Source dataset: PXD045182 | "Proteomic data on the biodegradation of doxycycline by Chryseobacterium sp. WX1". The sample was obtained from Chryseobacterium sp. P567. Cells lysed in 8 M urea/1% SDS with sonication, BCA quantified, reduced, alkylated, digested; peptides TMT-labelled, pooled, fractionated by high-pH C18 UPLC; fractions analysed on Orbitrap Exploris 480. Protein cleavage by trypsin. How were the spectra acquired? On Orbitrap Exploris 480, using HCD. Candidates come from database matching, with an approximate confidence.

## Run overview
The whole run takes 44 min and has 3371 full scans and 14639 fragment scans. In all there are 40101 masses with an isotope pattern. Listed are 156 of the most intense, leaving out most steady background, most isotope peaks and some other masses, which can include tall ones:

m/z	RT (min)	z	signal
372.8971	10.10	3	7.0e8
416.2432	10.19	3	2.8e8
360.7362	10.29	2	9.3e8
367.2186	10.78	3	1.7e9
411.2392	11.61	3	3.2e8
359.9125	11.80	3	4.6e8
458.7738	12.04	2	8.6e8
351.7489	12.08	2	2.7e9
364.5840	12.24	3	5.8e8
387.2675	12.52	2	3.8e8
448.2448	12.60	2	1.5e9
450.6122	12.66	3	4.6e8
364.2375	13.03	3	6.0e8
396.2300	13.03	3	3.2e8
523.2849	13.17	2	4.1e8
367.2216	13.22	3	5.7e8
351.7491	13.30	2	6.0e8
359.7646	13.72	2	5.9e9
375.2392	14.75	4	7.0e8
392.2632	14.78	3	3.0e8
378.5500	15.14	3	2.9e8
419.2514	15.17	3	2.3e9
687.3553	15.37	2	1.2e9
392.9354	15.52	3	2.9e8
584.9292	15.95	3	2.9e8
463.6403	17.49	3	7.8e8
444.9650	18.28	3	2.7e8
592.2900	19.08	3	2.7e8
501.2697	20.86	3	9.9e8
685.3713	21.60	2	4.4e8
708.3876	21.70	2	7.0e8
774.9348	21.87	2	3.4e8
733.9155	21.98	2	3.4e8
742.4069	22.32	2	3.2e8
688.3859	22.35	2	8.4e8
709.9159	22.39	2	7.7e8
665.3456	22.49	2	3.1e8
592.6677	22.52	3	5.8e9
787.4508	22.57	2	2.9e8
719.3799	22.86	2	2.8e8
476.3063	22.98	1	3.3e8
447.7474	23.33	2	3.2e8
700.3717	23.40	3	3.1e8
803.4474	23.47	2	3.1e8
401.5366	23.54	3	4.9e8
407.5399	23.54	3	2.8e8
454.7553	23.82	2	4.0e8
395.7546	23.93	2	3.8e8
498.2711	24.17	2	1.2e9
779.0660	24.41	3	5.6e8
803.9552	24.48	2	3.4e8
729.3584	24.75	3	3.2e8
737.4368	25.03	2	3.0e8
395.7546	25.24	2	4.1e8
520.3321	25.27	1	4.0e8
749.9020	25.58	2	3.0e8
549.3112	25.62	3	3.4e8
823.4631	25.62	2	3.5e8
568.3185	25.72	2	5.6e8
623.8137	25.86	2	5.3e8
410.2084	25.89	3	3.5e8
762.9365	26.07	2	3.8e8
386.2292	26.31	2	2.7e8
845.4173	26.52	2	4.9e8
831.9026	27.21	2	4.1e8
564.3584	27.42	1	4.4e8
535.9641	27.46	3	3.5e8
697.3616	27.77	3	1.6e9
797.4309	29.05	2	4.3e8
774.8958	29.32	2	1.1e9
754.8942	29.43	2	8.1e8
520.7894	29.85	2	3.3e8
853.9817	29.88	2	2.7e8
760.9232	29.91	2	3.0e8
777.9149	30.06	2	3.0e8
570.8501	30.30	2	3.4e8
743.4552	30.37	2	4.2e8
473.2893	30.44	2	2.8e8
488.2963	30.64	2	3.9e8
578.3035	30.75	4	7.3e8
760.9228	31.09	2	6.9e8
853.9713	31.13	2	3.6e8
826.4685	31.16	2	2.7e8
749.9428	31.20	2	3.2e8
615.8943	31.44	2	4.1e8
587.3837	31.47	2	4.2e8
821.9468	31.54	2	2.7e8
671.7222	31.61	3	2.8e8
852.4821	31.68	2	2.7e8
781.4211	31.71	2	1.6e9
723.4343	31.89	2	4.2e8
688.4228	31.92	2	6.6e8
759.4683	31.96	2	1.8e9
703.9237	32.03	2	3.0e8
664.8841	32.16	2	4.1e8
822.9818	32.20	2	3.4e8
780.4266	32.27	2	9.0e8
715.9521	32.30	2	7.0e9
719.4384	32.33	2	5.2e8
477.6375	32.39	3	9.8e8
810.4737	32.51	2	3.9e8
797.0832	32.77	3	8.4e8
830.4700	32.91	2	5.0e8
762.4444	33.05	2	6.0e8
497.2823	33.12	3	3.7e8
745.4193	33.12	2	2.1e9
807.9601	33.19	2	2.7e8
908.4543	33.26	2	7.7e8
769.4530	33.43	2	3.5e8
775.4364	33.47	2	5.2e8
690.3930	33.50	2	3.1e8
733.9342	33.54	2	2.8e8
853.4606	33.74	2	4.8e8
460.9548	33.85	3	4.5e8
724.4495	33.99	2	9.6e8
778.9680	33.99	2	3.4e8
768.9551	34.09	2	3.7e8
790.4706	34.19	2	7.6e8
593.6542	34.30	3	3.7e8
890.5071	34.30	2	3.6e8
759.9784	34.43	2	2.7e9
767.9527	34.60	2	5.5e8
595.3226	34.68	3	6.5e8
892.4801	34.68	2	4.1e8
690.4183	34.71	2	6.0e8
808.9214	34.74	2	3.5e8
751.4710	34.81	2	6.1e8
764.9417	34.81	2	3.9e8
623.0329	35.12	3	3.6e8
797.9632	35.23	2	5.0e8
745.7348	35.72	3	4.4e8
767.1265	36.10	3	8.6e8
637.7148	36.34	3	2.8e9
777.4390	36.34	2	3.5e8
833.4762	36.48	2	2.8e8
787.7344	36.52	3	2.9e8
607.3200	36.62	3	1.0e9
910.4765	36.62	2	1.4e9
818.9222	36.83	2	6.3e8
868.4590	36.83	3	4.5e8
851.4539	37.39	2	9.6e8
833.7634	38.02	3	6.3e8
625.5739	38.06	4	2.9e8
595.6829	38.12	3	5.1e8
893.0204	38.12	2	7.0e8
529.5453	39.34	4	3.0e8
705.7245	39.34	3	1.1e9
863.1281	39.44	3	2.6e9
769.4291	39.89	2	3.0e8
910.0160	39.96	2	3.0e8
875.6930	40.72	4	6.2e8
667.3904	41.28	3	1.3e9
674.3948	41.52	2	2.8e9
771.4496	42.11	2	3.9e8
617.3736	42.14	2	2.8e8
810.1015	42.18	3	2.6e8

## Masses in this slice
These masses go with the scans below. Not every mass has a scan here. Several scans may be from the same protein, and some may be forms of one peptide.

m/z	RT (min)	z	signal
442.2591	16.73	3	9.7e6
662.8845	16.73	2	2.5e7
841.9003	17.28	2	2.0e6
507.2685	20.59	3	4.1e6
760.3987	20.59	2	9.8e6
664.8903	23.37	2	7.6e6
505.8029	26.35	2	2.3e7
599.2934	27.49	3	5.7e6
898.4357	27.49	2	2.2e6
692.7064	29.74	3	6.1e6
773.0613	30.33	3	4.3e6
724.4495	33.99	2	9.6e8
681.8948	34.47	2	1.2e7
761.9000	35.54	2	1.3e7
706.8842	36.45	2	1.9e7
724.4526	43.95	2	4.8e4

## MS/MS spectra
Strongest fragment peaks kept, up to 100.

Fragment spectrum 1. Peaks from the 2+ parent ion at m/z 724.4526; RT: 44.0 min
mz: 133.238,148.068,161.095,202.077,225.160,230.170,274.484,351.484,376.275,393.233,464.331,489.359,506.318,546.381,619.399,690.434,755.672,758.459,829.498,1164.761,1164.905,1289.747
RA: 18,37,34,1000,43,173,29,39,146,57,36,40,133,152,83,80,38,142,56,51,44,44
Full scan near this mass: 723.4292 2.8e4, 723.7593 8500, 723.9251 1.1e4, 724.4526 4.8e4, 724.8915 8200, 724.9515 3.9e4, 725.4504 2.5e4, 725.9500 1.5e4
Assignment: (tmt)-YIIAPN(deam)GIK(tmt), very likely, 90%
Fragment matches: 376.275: y1, 489.359: y2, 546.381: y3, 758.459: y5, 829.498: y6, 393.233: b1, 506.318: b2, 619.399: b3, 690.434: b4, 230.170: whole tag

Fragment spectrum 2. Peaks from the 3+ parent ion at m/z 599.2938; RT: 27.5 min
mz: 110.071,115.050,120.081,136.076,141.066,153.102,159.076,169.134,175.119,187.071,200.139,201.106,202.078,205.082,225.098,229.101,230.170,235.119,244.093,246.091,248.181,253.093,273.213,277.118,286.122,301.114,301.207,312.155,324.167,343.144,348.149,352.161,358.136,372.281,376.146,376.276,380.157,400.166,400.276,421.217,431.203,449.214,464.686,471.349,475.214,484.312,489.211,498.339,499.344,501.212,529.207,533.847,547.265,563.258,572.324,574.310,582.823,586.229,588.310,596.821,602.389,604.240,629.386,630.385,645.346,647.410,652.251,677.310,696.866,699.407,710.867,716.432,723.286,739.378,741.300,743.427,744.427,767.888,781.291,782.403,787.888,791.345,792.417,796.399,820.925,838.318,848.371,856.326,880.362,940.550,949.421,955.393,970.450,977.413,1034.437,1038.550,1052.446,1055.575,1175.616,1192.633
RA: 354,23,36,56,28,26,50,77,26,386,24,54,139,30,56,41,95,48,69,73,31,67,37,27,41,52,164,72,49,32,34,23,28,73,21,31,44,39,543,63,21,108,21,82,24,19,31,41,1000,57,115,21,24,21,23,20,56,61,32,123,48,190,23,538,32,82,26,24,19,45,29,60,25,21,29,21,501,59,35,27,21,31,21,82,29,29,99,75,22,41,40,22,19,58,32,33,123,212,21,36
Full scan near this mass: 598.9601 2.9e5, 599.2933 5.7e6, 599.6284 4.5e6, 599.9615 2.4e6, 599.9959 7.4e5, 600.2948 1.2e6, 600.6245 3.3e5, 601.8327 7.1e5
Assignment: (tmt)-AVVMNPVDHPMGGGEG, near certain, 99%
Fragment matches: 205.082: y2, 376.146: y5, 604.240: y7, 741.300: y8, 856.326: y9, 955.393: y10, 1052.446: y11, 301.207: b1, 400.276: b2, 499.344: b3, 630.385: b4, 744.427: b5, 940.550: b7, 1055.575: b8, 1192.633: b9, 596.821: b9++, 645.346: b10++, 710.867: b11++, 739.378: b12++, 767.888: b13++, 796.399: b14++, 187.071: y2-H2O, 244.093: y3-H2O, 301.114: y4-H2O, 358.136: y5-H2O, 586.229: y7-H2O, 723.286: y8-H2O, 838.318: y9-H2O, 1034.437: y11-H2O, 1038.550: b8-NH3, 1175.616: b9-NH3, 588.310: b9-NH3++, 787.888: b14-NH3++, 273.213: a1, 372.281: a2, 471.349: a3, 602.389: a4, 716.432: a5, 115.050: GG internal, 201.106: PM-CO internal, 225.098: DH-CO internal, 229.101: PM internal, 235.119: HP internal, 246.091: MN internal, 253.093: DH internal, 286.122: PMG internal, 312.155: PVD internal, 343.144: MNP internal, 352.161: VDH internal, 400.166: PMGGG internal, 449.214: PVDH internal, 529.207: PMGGGE internal, 677.310: PVDHPM internal, 110.071: immonium H, 230.170: whole tag

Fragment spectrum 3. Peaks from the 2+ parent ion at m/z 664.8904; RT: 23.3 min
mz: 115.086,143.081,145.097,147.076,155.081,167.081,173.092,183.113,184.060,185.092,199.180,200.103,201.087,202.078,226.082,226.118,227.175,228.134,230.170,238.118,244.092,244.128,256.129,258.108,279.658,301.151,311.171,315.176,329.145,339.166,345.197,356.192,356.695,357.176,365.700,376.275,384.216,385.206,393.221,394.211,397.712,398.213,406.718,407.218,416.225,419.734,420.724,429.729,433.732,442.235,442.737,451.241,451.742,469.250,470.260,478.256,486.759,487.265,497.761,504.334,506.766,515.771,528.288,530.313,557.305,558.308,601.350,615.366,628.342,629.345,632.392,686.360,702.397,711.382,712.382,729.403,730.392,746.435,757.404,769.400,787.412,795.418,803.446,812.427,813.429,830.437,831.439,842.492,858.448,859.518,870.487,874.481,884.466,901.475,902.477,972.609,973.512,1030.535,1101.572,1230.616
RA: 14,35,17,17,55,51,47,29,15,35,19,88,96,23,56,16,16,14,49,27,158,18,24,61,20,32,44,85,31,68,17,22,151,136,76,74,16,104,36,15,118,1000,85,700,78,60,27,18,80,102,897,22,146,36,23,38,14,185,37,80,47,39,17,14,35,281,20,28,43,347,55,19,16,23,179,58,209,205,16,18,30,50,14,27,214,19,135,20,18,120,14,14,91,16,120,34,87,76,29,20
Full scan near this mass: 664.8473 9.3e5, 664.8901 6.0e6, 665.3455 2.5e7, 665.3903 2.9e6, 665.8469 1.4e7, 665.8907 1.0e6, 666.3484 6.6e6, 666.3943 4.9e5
Assignment: ENLLINQQK(tmt), very likely, 90%
Fragment matches: 376.275: y1, 504.334: y2, 632.392: y3, 746.435: y4, 859.518: y5, 972.609: y6, 244.092: b2, 357.176: b3, 470.260: b4, 615.366: y3-NH3, 729.403: y4-NH3, 842.492: y5-NH3, 226.082: b2-H2O, 339.166: b3-H2O, 230.170: whole tag

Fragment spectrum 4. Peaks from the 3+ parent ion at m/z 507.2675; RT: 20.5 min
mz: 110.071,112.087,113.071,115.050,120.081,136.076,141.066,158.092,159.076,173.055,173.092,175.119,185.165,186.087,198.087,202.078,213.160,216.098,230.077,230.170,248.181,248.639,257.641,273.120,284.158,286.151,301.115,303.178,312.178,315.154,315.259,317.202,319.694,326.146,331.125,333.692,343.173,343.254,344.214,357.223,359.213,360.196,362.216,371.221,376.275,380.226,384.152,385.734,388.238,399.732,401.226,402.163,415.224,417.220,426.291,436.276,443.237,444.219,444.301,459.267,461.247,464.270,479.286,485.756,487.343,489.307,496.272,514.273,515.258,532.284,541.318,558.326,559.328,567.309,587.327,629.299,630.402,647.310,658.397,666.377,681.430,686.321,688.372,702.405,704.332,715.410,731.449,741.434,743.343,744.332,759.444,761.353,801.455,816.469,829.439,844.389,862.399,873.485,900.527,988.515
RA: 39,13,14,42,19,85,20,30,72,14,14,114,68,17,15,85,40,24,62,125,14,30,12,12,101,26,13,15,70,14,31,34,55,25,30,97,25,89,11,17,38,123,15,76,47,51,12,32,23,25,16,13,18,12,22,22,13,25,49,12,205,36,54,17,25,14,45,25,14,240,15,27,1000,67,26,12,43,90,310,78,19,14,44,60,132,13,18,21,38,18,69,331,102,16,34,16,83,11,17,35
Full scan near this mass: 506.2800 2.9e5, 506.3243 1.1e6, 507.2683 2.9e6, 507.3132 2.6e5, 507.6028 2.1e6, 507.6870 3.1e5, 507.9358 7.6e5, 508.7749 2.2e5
Assignment: (tmt)-ITDVTGGDATGQR, near certain, 99%
Fragment matches: 175.119: y1, 303.178: y2, 360.196: y3, 461.247: y4, 532.284: y5, 647.310: y6, 704.332: y7, 761.353: y8, 862.399: y9, 343.254: b1, 444.301: b2, 559.328: b3, 658.397: b4, 759.444: b5, 816.469: b6, 873.485: b7, 988.515: b8, 158.092: y1-NH3, 286.151: y2-NH3, 343.173: y3-NH3, 443.237: y4-H2O, 444.219: y4-NH3, 514.273: y5-H2O, 515.258: y5-NH3, 257.641: y5-H2O++, 629.299: y6-H2O, 315.154: y6-H2O++, 686.321: y7-H2O, 743.343: y8-H2O, 744.332: y8-NH3, 844.389: y9-H2O, 426.291: b2-H2O, 541.318: b3-H2O, 741.434: b5-H2O, 315.259: a1, 630.402: a4, 731.449: a5, 115.050: GG internal, 141.066: TG-H2O internal, 159.076: TG internal, 173.055: GD internal, 173.092: AT internal, 186.087: GQ internal, 198.087: TGG-H2O internal, 216.098: TGG internal, 230.077: GGD internal, 301.115: GGDA internal, 331.125: TGGD internal, 112.087: immonium R-NH3, 230.170: whole tag

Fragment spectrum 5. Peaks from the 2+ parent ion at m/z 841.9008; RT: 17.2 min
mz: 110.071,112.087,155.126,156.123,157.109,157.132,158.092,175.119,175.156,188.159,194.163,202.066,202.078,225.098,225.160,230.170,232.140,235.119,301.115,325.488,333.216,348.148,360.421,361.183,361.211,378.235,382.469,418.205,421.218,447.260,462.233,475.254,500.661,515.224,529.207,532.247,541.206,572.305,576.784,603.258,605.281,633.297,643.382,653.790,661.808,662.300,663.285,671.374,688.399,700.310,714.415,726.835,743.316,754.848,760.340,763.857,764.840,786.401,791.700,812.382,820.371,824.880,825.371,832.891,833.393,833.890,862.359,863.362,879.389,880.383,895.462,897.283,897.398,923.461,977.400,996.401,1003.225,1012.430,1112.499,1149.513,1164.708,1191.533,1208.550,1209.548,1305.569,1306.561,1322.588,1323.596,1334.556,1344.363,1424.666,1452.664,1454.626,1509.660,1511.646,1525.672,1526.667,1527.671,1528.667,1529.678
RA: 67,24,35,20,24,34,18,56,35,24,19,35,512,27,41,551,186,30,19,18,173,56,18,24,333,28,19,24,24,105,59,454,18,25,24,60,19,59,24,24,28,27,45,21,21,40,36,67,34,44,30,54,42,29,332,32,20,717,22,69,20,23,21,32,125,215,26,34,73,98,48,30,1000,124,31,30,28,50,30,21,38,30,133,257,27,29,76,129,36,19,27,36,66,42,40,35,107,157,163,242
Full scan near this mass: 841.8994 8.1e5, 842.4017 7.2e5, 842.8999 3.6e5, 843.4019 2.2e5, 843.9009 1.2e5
Assignment: (tmt)-MNPVDHPMGGGEGR, near certain, 99%
Fragment matches: 175.119: y1, 232.140: y2, 361.183: y3, 418.205: y4, 532.247: y6, 663.285: y7, 760.340: y8, 897.398: y9, 1012.430: y10, 1208.550: y12, 1322.588: y13, 361.211: b1, 475.254: b2, 572.305: b3, 671.374: b4, 786.401: b5, 923.461: b6, 633.297: b10++, 661.808: b11++, 754.848: b13++, 157.109: y1-H2O, 158.092: y1-NH3, 515.224: y6-NH3, 743.316: y8-NH3, 879.389: y9-H2O, 333.216: a1, 447.260: a2, 643.382: a4, 895.462: a6, 832.891: parent-H2O++, 833.393: parent-NH3++, 235.119: HP internal, 301.115: GGGE internal, 529.207: PMGGGE internal, 110.071: immonium H, 112.087: immonium R-NH3, 230.170: whole tag, 833.890: parent-NH3++ isotope

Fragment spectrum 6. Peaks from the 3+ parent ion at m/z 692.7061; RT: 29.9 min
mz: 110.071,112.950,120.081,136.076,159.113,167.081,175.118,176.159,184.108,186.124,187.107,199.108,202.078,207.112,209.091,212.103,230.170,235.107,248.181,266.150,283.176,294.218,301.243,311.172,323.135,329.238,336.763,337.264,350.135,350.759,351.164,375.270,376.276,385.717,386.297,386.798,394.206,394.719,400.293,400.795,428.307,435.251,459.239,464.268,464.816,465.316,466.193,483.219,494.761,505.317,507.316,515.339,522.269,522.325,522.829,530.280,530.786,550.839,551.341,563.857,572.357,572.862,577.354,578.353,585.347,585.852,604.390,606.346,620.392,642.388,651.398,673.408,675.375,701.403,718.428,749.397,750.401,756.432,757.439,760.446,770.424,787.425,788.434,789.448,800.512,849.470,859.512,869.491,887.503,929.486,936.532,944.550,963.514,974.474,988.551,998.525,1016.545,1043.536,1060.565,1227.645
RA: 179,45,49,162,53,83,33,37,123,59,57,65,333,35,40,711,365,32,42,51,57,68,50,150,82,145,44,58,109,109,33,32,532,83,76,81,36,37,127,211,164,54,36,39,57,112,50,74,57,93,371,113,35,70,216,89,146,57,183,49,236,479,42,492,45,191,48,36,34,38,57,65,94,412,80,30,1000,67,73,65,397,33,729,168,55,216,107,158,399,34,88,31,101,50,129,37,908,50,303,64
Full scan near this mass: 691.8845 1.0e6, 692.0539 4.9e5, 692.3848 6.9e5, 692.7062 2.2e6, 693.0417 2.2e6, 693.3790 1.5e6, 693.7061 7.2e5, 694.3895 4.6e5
Assignment: (tmt)-VVSGESVEPNVGN(deam)AMK(tmt), near certain, 98%
Fragment matches: 376.276: y1, 507.316: y2, 578.353: y3, 750.401: y5, 849.470: y6, 963.514: y7, 1060.565: y8, 530.786: y8++, 329.238: b1, 428.307: b2, 515.339: b3, 572.357: b4, 701.403: b5, 788.434: b6, 887.503: b7, 1016.545: b8, 1227.645: b10, 1043.536: y8-NH3, 522.269: y8-NH3++, 770.424: b6-H2O, 869.491: b7-H2O, 301.243: a1, 673.408: a5, 859.512: a7, 988.551: a8, 159.113: VS-CO internal, 184.108: PN-CO internal, 187.107: VS internal, 212.103: PN internal, 311.172: PNV internal, 483.219: PNVGN(deam) internal, 230.170: whole tag

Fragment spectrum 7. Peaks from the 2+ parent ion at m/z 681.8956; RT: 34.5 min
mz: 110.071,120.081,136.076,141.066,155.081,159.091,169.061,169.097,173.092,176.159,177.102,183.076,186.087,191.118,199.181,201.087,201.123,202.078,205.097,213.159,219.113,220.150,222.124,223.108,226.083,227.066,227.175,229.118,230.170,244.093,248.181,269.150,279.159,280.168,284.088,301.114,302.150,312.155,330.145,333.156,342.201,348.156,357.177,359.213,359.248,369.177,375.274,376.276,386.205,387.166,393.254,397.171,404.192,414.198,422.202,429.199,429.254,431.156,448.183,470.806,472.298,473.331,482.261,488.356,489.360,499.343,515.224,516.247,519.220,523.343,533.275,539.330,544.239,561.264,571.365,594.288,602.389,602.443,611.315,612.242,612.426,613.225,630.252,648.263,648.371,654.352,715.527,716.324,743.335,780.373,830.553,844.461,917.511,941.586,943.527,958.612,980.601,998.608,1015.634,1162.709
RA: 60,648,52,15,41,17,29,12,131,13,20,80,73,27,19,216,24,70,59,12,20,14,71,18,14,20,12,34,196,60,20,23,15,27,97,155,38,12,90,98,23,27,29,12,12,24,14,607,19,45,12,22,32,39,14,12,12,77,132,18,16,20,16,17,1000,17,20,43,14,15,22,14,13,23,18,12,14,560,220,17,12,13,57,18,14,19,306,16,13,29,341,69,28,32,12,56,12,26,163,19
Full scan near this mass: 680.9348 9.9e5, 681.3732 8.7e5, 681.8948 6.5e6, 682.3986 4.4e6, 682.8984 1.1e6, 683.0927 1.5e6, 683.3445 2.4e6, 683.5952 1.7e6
Assignment: EAFGQDLILK(tmt), near certain, 99%
Fragment matches: 376.276: y1, 489.360: y2, 602.443: y3, 715.527: y4, 830.553: y5, 958.612: y6, 1015.634: y7, 1162.709: y8, 201.087: b2, 348.156: b3, 648.263: b6, 359.248: y1-NH3, 941.586: y6-NH3, 470.806: y6-H2O++, 998.608: y7-NH3, 183.076: b2-H2O, 330.145: b3-H2O, 387.166: b4-H2O, 515.224: b5-H2O, 630.252: b6-H2O, 743.335: b7-H2O, 173.092: a2, 177.102: FG-CO internal, 186.087: GQ internal, 191.118: AF-CO internal, 199.181: LI-CO internal, 201.123: DL-CO internal, 205.097: FG internal, 219.113: AF internal, 227.175: LI internal, 229.118: DL internal, 244.093: QD internal, 301.114: GQD internal, 333.156: FGQ internal, 342.201: DLI internal, 357.177: QDL internal, 404.192: AFGQ internal, 414.198: GQDL internal, 448.183: FGQD internal, 120.081: immonium F, 230.170: whole tag

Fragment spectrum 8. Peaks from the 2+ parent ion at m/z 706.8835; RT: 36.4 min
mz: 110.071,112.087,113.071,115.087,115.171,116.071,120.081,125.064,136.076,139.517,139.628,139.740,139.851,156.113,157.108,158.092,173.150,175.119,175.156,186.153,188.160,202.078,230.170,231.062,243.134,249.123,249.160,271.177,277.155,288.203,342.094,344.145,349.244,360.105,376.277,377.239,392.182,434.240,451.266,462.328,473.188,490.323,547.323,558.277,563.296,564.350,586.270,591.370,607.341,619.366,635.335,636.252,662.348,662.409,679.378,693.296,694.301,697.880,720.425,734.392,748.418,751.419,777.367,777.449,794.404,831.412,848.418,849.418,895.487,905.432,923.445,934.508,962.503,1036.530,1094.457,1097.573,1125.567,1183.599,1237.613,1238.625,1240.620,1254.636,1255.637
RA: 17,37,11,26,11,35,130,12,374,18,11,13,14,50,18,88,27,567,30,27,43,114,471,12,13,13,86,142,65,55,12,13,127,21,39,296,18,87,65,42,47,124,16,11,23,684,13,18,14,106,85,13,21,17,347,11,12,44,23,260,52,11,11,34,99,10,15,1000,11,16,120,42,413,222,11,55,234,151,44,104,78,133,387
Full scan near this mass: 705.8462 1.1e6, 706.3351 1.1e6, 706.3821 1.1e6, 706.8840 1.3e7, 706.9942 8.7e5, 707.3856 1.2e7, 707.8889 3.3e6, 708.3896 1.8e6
Assignment: (tmt)-FIEDDIYLR, near certain, 99%
Fragment matches: 175.119: y1, 288.203: y2, 451.266: y3, 564.350: y4, 679.378: y5, 794.404: y6, 923.445: y7, 1036.530: y8, 377.239: b1, 490.323: b2, 619.366: b3, 734.392: b4, 849.418: b5, 962.503: b6, 1125.567: b7, 157.108: y1-H2O, 158.092: y1-NH3, 271.177: y2-NH3, 434.240: y3-NH3, 547.323: y4-NH3, 662.348: y5-NH3, 905.432: y7-H2O, 831.412: b5-H2O, 349.244: a1, 462.328: a2, 591.370: a3, 934.508: a6, 1097.573: a7, 697.880: parent-H2O++, 231.062: DD internal, 243.134: IE internal, 249.160: IY-CO internal, 277.155: IY internal, 342.094: EDD-H2O internal, 344.145: DDI internal, 360.105: EDD internal, 392.182: DIY internal, 473.188: IEDD internal, 112.087: immonium R-NH3, 120.081: immonium F, 136.076: immonium Y, 230.170: whole tag

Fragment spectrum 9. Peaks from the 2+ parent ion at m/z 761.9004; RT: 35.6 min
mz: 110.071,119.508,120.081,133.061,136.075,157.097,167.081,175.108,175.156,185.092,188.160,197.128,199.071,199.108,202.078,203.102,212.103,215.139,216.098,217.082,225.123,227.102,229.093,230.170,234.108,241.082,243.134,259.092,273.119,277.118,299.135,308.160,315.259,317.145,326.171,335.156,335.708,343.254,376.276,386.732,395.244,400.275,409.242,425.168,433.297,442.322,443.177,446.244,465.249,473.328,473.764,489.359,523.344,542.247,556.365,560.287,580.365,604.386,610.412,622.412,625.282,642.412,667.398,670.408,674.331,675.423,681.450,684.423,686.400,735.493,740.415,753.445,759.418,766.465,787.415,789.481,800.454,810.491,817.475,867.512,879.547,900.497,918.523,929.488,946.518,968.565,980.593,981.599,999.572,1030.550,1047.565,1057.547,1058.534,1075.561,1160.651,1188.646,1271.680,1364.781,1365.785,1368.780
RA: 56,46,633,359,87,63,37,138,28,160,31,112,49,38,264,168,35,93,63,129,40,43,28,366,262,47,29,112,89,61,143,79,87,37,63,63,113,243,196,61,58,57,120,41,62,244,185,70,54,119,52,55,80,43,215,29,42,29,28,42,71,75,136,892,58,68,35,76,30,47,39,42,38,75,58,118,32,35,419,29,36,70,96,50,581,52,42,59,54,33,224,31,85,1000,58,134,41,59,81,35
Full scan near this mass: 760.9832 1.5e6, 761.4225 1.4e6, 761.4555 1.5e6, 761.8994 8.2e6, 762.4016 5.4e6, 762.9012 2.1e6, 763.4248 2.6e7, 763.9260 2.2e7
Assignment: (tmt)-IVNNFEEITTN, near certain, 99%
Fragment matches: 133.061: y1, 234.108: y2, 335.156: y3, 343.254: b1, 442.322: b2, 556.365: b3, 670.408: b4, 817.475: b5, 946.518: b6, 1075.561: b7, 1188.646: b8, 216.098: y2-H2O, 217.082: y2-NH3, 317.145: y3-H2O, 800.454: b5-NH3, 929.488: b6-NH3, 1057.547: b7-H2O, 1058.534: b7-NH3, 1271.680: b9-H2O, 315.259: a1, 642.412: a4, 789.481: a5, 918.523: a6, 1047.565: a7, 1160.651: a8, 175.108: TT-CO internal, 185.092: TT-H2O internal, 197.128: IT-H2O internal, 203.102: TT internal, 215.139: IT internal, 225.123: EI-H2O internal, 229.093: NN internal, 241.082: EE-H2O internal, 243.134: EI internal, 259.092: EE internal, 277.118: FE internal, 120.081: immonium F, 230.170: whole tag

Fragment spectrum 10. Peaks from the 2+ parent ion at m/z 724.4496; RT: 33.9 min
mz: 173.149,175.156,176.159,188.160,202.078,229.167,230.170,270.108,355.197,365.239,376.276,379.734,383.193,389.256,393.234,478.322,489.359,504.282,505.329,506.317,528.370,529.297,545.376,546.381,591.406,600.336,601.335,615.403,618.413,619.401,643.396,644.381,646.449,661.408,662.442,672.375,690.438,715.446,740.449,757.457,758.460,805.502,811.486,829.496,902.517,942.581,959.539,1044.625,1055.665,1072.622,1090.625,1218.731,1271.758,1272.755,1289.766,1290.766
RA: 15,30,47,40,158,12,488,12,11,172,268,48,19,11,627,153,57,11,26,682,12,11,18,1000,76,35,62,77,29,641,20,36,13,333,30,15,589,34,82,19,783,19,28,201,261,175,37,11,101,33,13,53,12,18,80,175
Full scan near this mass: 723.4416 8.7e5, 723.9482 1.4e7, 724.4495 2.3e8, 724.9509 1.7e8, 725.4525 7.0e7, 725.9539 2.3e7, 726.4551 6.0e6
The same precursor as scan 1, but 10 min earlier. Recurring here: scan 1's b2, b3, b4, y1, y2, y3, y5 and y6.
Assignment: (tmt)-YIIAPN(deam)GIK(tmt), near certain, 99%
Fragment matches: 376.276: y1, 489.359: y2, 546.381: y3, 661.408: y4, 758.460: y5, 379.734: y5++, 829.496: y6, 942.581: y7, 1055.665: y8, 393.234: b1, 506.317: b2, 619.401: b3, 690.438: b4, 902.517: b6, 959.539: b7, 1072.622: b8, 528.370: y3-H2O, 643.396: y4-H2O, 644.381: y4-NH3, 365.239: a1, 478.322: a2, 591.406: a3, 662.442: a4, 1044.625: a8, 715.446: parent-H2O++, 270.108: PN(deam)G internal, 383.193: PN(deam)GI internal, 230.170: whole tag

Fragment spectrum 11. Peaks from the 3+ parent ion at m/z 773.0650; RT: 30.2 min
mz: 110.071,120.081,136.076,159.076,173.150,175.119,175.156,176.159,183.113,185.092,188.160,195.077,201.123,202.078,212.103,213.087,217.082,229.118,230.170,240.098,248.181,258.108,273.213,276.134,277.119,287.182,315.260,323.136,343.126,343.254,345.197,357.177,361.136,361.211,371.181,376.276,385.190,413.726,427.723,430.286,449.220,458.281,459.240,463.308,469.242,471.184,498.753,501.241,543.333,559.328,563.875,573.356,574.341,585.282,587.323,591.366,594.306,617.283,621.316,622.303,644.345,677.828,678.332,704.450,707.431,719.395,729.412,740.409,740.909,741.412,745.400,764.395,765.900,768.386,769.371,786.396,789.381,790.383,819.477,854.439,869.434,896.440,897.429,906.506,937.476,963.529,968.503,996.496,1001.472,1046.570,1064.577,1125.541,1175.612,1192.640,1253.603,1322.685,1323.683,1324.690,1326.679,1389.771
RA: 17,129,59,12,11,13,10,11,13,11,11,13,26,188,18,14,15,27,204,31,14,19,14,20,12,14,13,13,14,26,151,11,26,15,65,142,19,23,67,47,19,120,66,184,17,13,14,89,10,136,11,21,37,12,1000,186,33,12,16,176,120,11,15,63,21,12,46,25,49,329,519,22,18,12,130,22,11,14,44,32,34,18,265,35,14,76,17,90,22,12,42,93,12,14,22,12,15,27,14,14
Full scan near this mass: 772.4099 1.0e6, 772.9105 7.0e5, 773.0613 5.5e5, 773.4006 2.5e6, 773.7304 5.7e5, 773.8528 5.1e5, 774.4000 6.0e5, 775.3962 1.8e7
Assignment: (tmt)-N(deam)NYFQVEQTGSDIQSK(tmt), very likely, 95%
Fragment matches: 376.276: y1, 463.308: y2, 591.366: y3, 704.450: y4, 819.477: y5, 906.506: y6, 963.529: y7, 1064.577: y8, 1192.640: y9, 345.197: b1, 459.240: b2, 622.303: b3, 769.371: b4, 897.429: b5, 996.496: b6, 1125.541: b7, 1253.603: b8, 573.356: y3-H2O, 574.341: y3-NH3, 287.182: y3-H2O++, 1046.570: y8-H2O, 1175.612: y9-NH3, 765.900: y12-H2O++, 594.306: a3, 869.434: a5, 968.503: a6, 357.177: QVE internal, 361.136: TGSD internal, 120.081: immonium F, 136.076: immonium Y, 230.170: whole tag

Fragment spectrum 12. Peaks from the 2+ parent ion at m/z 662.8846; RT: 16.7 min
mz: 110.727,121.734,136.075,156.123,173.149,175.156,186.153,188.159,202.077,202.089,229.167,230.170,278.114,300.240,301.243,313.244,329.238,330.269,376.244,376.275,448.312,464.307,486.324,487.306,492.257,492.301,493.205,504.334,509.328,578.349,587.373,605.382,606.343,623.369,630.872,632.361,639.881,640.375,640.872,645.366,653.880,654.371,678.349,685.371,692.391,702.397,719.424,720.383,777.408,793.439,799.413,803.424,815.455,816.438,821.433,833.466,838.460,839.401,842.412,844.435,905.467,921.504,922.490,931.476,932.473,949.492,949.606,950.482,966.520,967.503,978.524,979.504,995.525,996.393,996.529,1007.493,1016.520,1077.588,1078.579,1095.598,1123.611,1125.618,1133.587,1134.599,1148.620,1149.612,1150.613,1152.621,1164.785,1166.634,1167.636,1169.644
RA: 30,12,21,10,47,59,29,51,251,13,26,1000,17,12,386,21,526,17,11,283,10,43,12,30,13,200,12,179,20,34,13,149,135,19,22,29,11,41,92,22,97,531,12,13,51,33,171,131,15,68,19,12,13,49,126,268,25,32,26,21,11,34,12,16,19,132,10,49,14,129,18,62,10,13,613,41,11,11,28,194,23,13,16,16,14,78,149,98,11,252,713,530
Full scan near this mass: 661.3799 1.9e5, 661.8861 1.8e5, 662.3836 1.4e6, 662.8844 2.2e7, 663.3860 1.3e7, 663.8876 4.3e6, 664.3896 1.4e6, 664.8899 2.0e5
Assignment: (tmt)-VYNNTQK(tmt), near certain, 99%
Fragment matches: 376.275: y1, 504.334: y2, 605.382: y3, 719.424: y4, 833.466: y5, 996.529: y6, 329.238: b1, 492.301: b2, 606.343: b3, 720.383: b4, 821.433: b5, 949.492: b6, 486.324: y2-H2O, 487.306: y2-NH3, 587.373: y3-H2O, 702.397: y4-NH3, 815.455: y5-H2O, 816.438: y5-NH3, 978.524: y6-H2O, 979.504: y6-NH3, 803.424: b5-H2O, 931.476: b6-H2O, 932.473: b6-NH3, 301.243: a1, 464.307: a2, 578.349: a3, 692.391: a4, 793.439: a5, 653.880: parent-H2O++, 654.371: parent-NH3++, 278.114: YN internal, 493.205: YNNT internal, 136.075: immonium Y, 230.170: whole tag

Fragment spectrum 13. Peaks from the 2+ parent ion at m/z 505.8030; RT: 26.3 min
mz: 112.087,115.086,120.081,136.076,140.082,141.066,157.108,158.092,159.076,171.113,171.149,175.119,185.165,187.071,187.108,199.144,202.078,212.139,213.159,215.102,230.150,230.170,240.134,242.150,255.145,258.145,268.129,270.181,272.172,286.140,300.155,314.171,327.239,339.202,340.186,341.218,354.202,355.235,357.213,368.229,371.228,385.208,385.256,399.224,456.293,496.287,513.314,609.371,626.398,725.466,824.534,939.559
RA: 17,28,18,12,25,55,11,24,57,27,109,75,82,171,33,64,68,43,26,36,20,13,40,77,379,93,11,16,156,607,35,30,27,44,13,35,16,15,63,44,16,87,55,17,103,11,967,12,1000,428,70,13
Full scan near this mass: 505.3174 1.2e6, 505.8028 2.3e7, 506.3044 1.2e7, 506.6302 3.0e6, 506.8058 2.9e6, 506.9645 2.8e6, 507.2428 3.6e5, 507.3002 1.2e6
Assignment: ADVVIGALPR, near certain, 99%
Fragment matches: 175.119: y1, 272.172: y2, 385.256: y3, 456.293: y4, 513.314: y5, 626.398: y6, 725.466: y7, 824.534: y8, 939.559: y9, 187.071: b2, 286.140: b3, 385.208: b4, 157.108: y1-H2O, 158.092: y1-NH3, 255.145: y2-NH3, 368.229: y3-NH3, 496.287: y5-NH3, 609.371: y6-NH3, 268.129: b3-H2O, 159.076: a2, 258.145: a3, 357.213: a4, 171.113: IG internal, 171.149: VV-CO internal, 185.165: VI-CO internal, 187.108: DV-CO internal, 199.144: VV internal, 213.159: VI internal, 215.102: DV internal, 242.150: IGA internal, 270.181: VIG internal, 314.171: DVV internal, 339.202: GALP internal, 341.218: VIGA internal, 355.235: IGAL internal, 112.087: immonium R-NH3

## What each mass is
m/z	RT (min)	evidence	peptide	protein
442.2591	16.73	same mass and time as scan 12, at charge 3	(tmt)-VYNNTQK(tmt)	Peptidase M23 (A0A411DSK9)
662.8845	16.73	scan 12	(tmt)-VYNNTQK(tmt)	Peptidase M23 (A0A411DSK9)
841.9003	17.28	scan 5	(tmt)-MNPVDHPMGGGEGR	rplB
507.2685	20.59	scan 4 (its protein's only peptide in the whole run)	(tmt)-ITDVTGGDATGQR	Uncharacterized protein (A0AAD0YW11) (rests on one peptide)
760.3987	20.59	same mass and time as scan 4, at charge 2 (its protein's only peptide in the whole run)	(tmt)-ITDVTGGDATGQR	Uncharacterized protein (A0AAD0YW11) (rests on one peptide)
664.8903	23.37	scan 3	ENLLINQQK(tmt)	a variant or close relative of Peptidase M23 (A0A411DSK9)
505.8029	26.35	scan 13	ADVVIGALPR	alanine dehydrogenase (A0A0N0IYE5)
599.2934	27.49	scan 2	(tmt)-AVVMNPVDHPMGGGEG	rplB
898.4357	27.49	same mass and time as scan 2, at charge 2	(tmt)-AVVMNPVDHPMGGGEG	rplB
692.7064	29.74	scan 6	(tmt)-VVSGESVEPNVGN(deam)AMK(tmt)	rplB
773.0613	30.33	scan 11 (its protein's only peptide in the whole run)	(tmt)-N(deam)NYFQVEQTGSDIQSK(tmt)	Amidinotransferase (A0A411DND2) (rests on one peptide)
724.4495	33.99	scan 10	(tmt)-YIIAPN(deam)GIK(tmt)	rplB
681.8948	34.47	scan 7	EAFGQDLILK(tmt)	alanine dehydrogenase (A0A0N0IYE5)
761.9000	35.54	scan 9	(tmt)-IVNNFEEITTN	rplB
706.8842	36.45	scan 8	(tmt)-FIEDDIYLR	Peptidase M23 (A0A411DSK9)
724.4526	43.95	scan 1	(tmt)-YIIAPN(deam)GIK(tmt)	rplB

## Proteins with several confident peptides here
- Scans 1, 2, 5, 6, 9 and 10: 5 peptides of Large ribosomal subunit protein uL2 (rplB, A0A1N7MVM2, Chryseobacterium gambrini). These scans cover residues 17-27, 103-111, 116-131 and 222-238 of its 273 residues.
- Scans 3, 8 and 12: 3 peptides of Peptidase M23 (EU348_19870, A0A411DSK9, Chryseobacterium indologenes) or of its close relatives.
- Scans 7 and 13: 2 peptides of alanine dehydrogenase (AOB46_03495, A0A0N0IYE5, Chryseobacterium indologenes). These scans cover residues 93-102 and 259-268 of its 397 residues.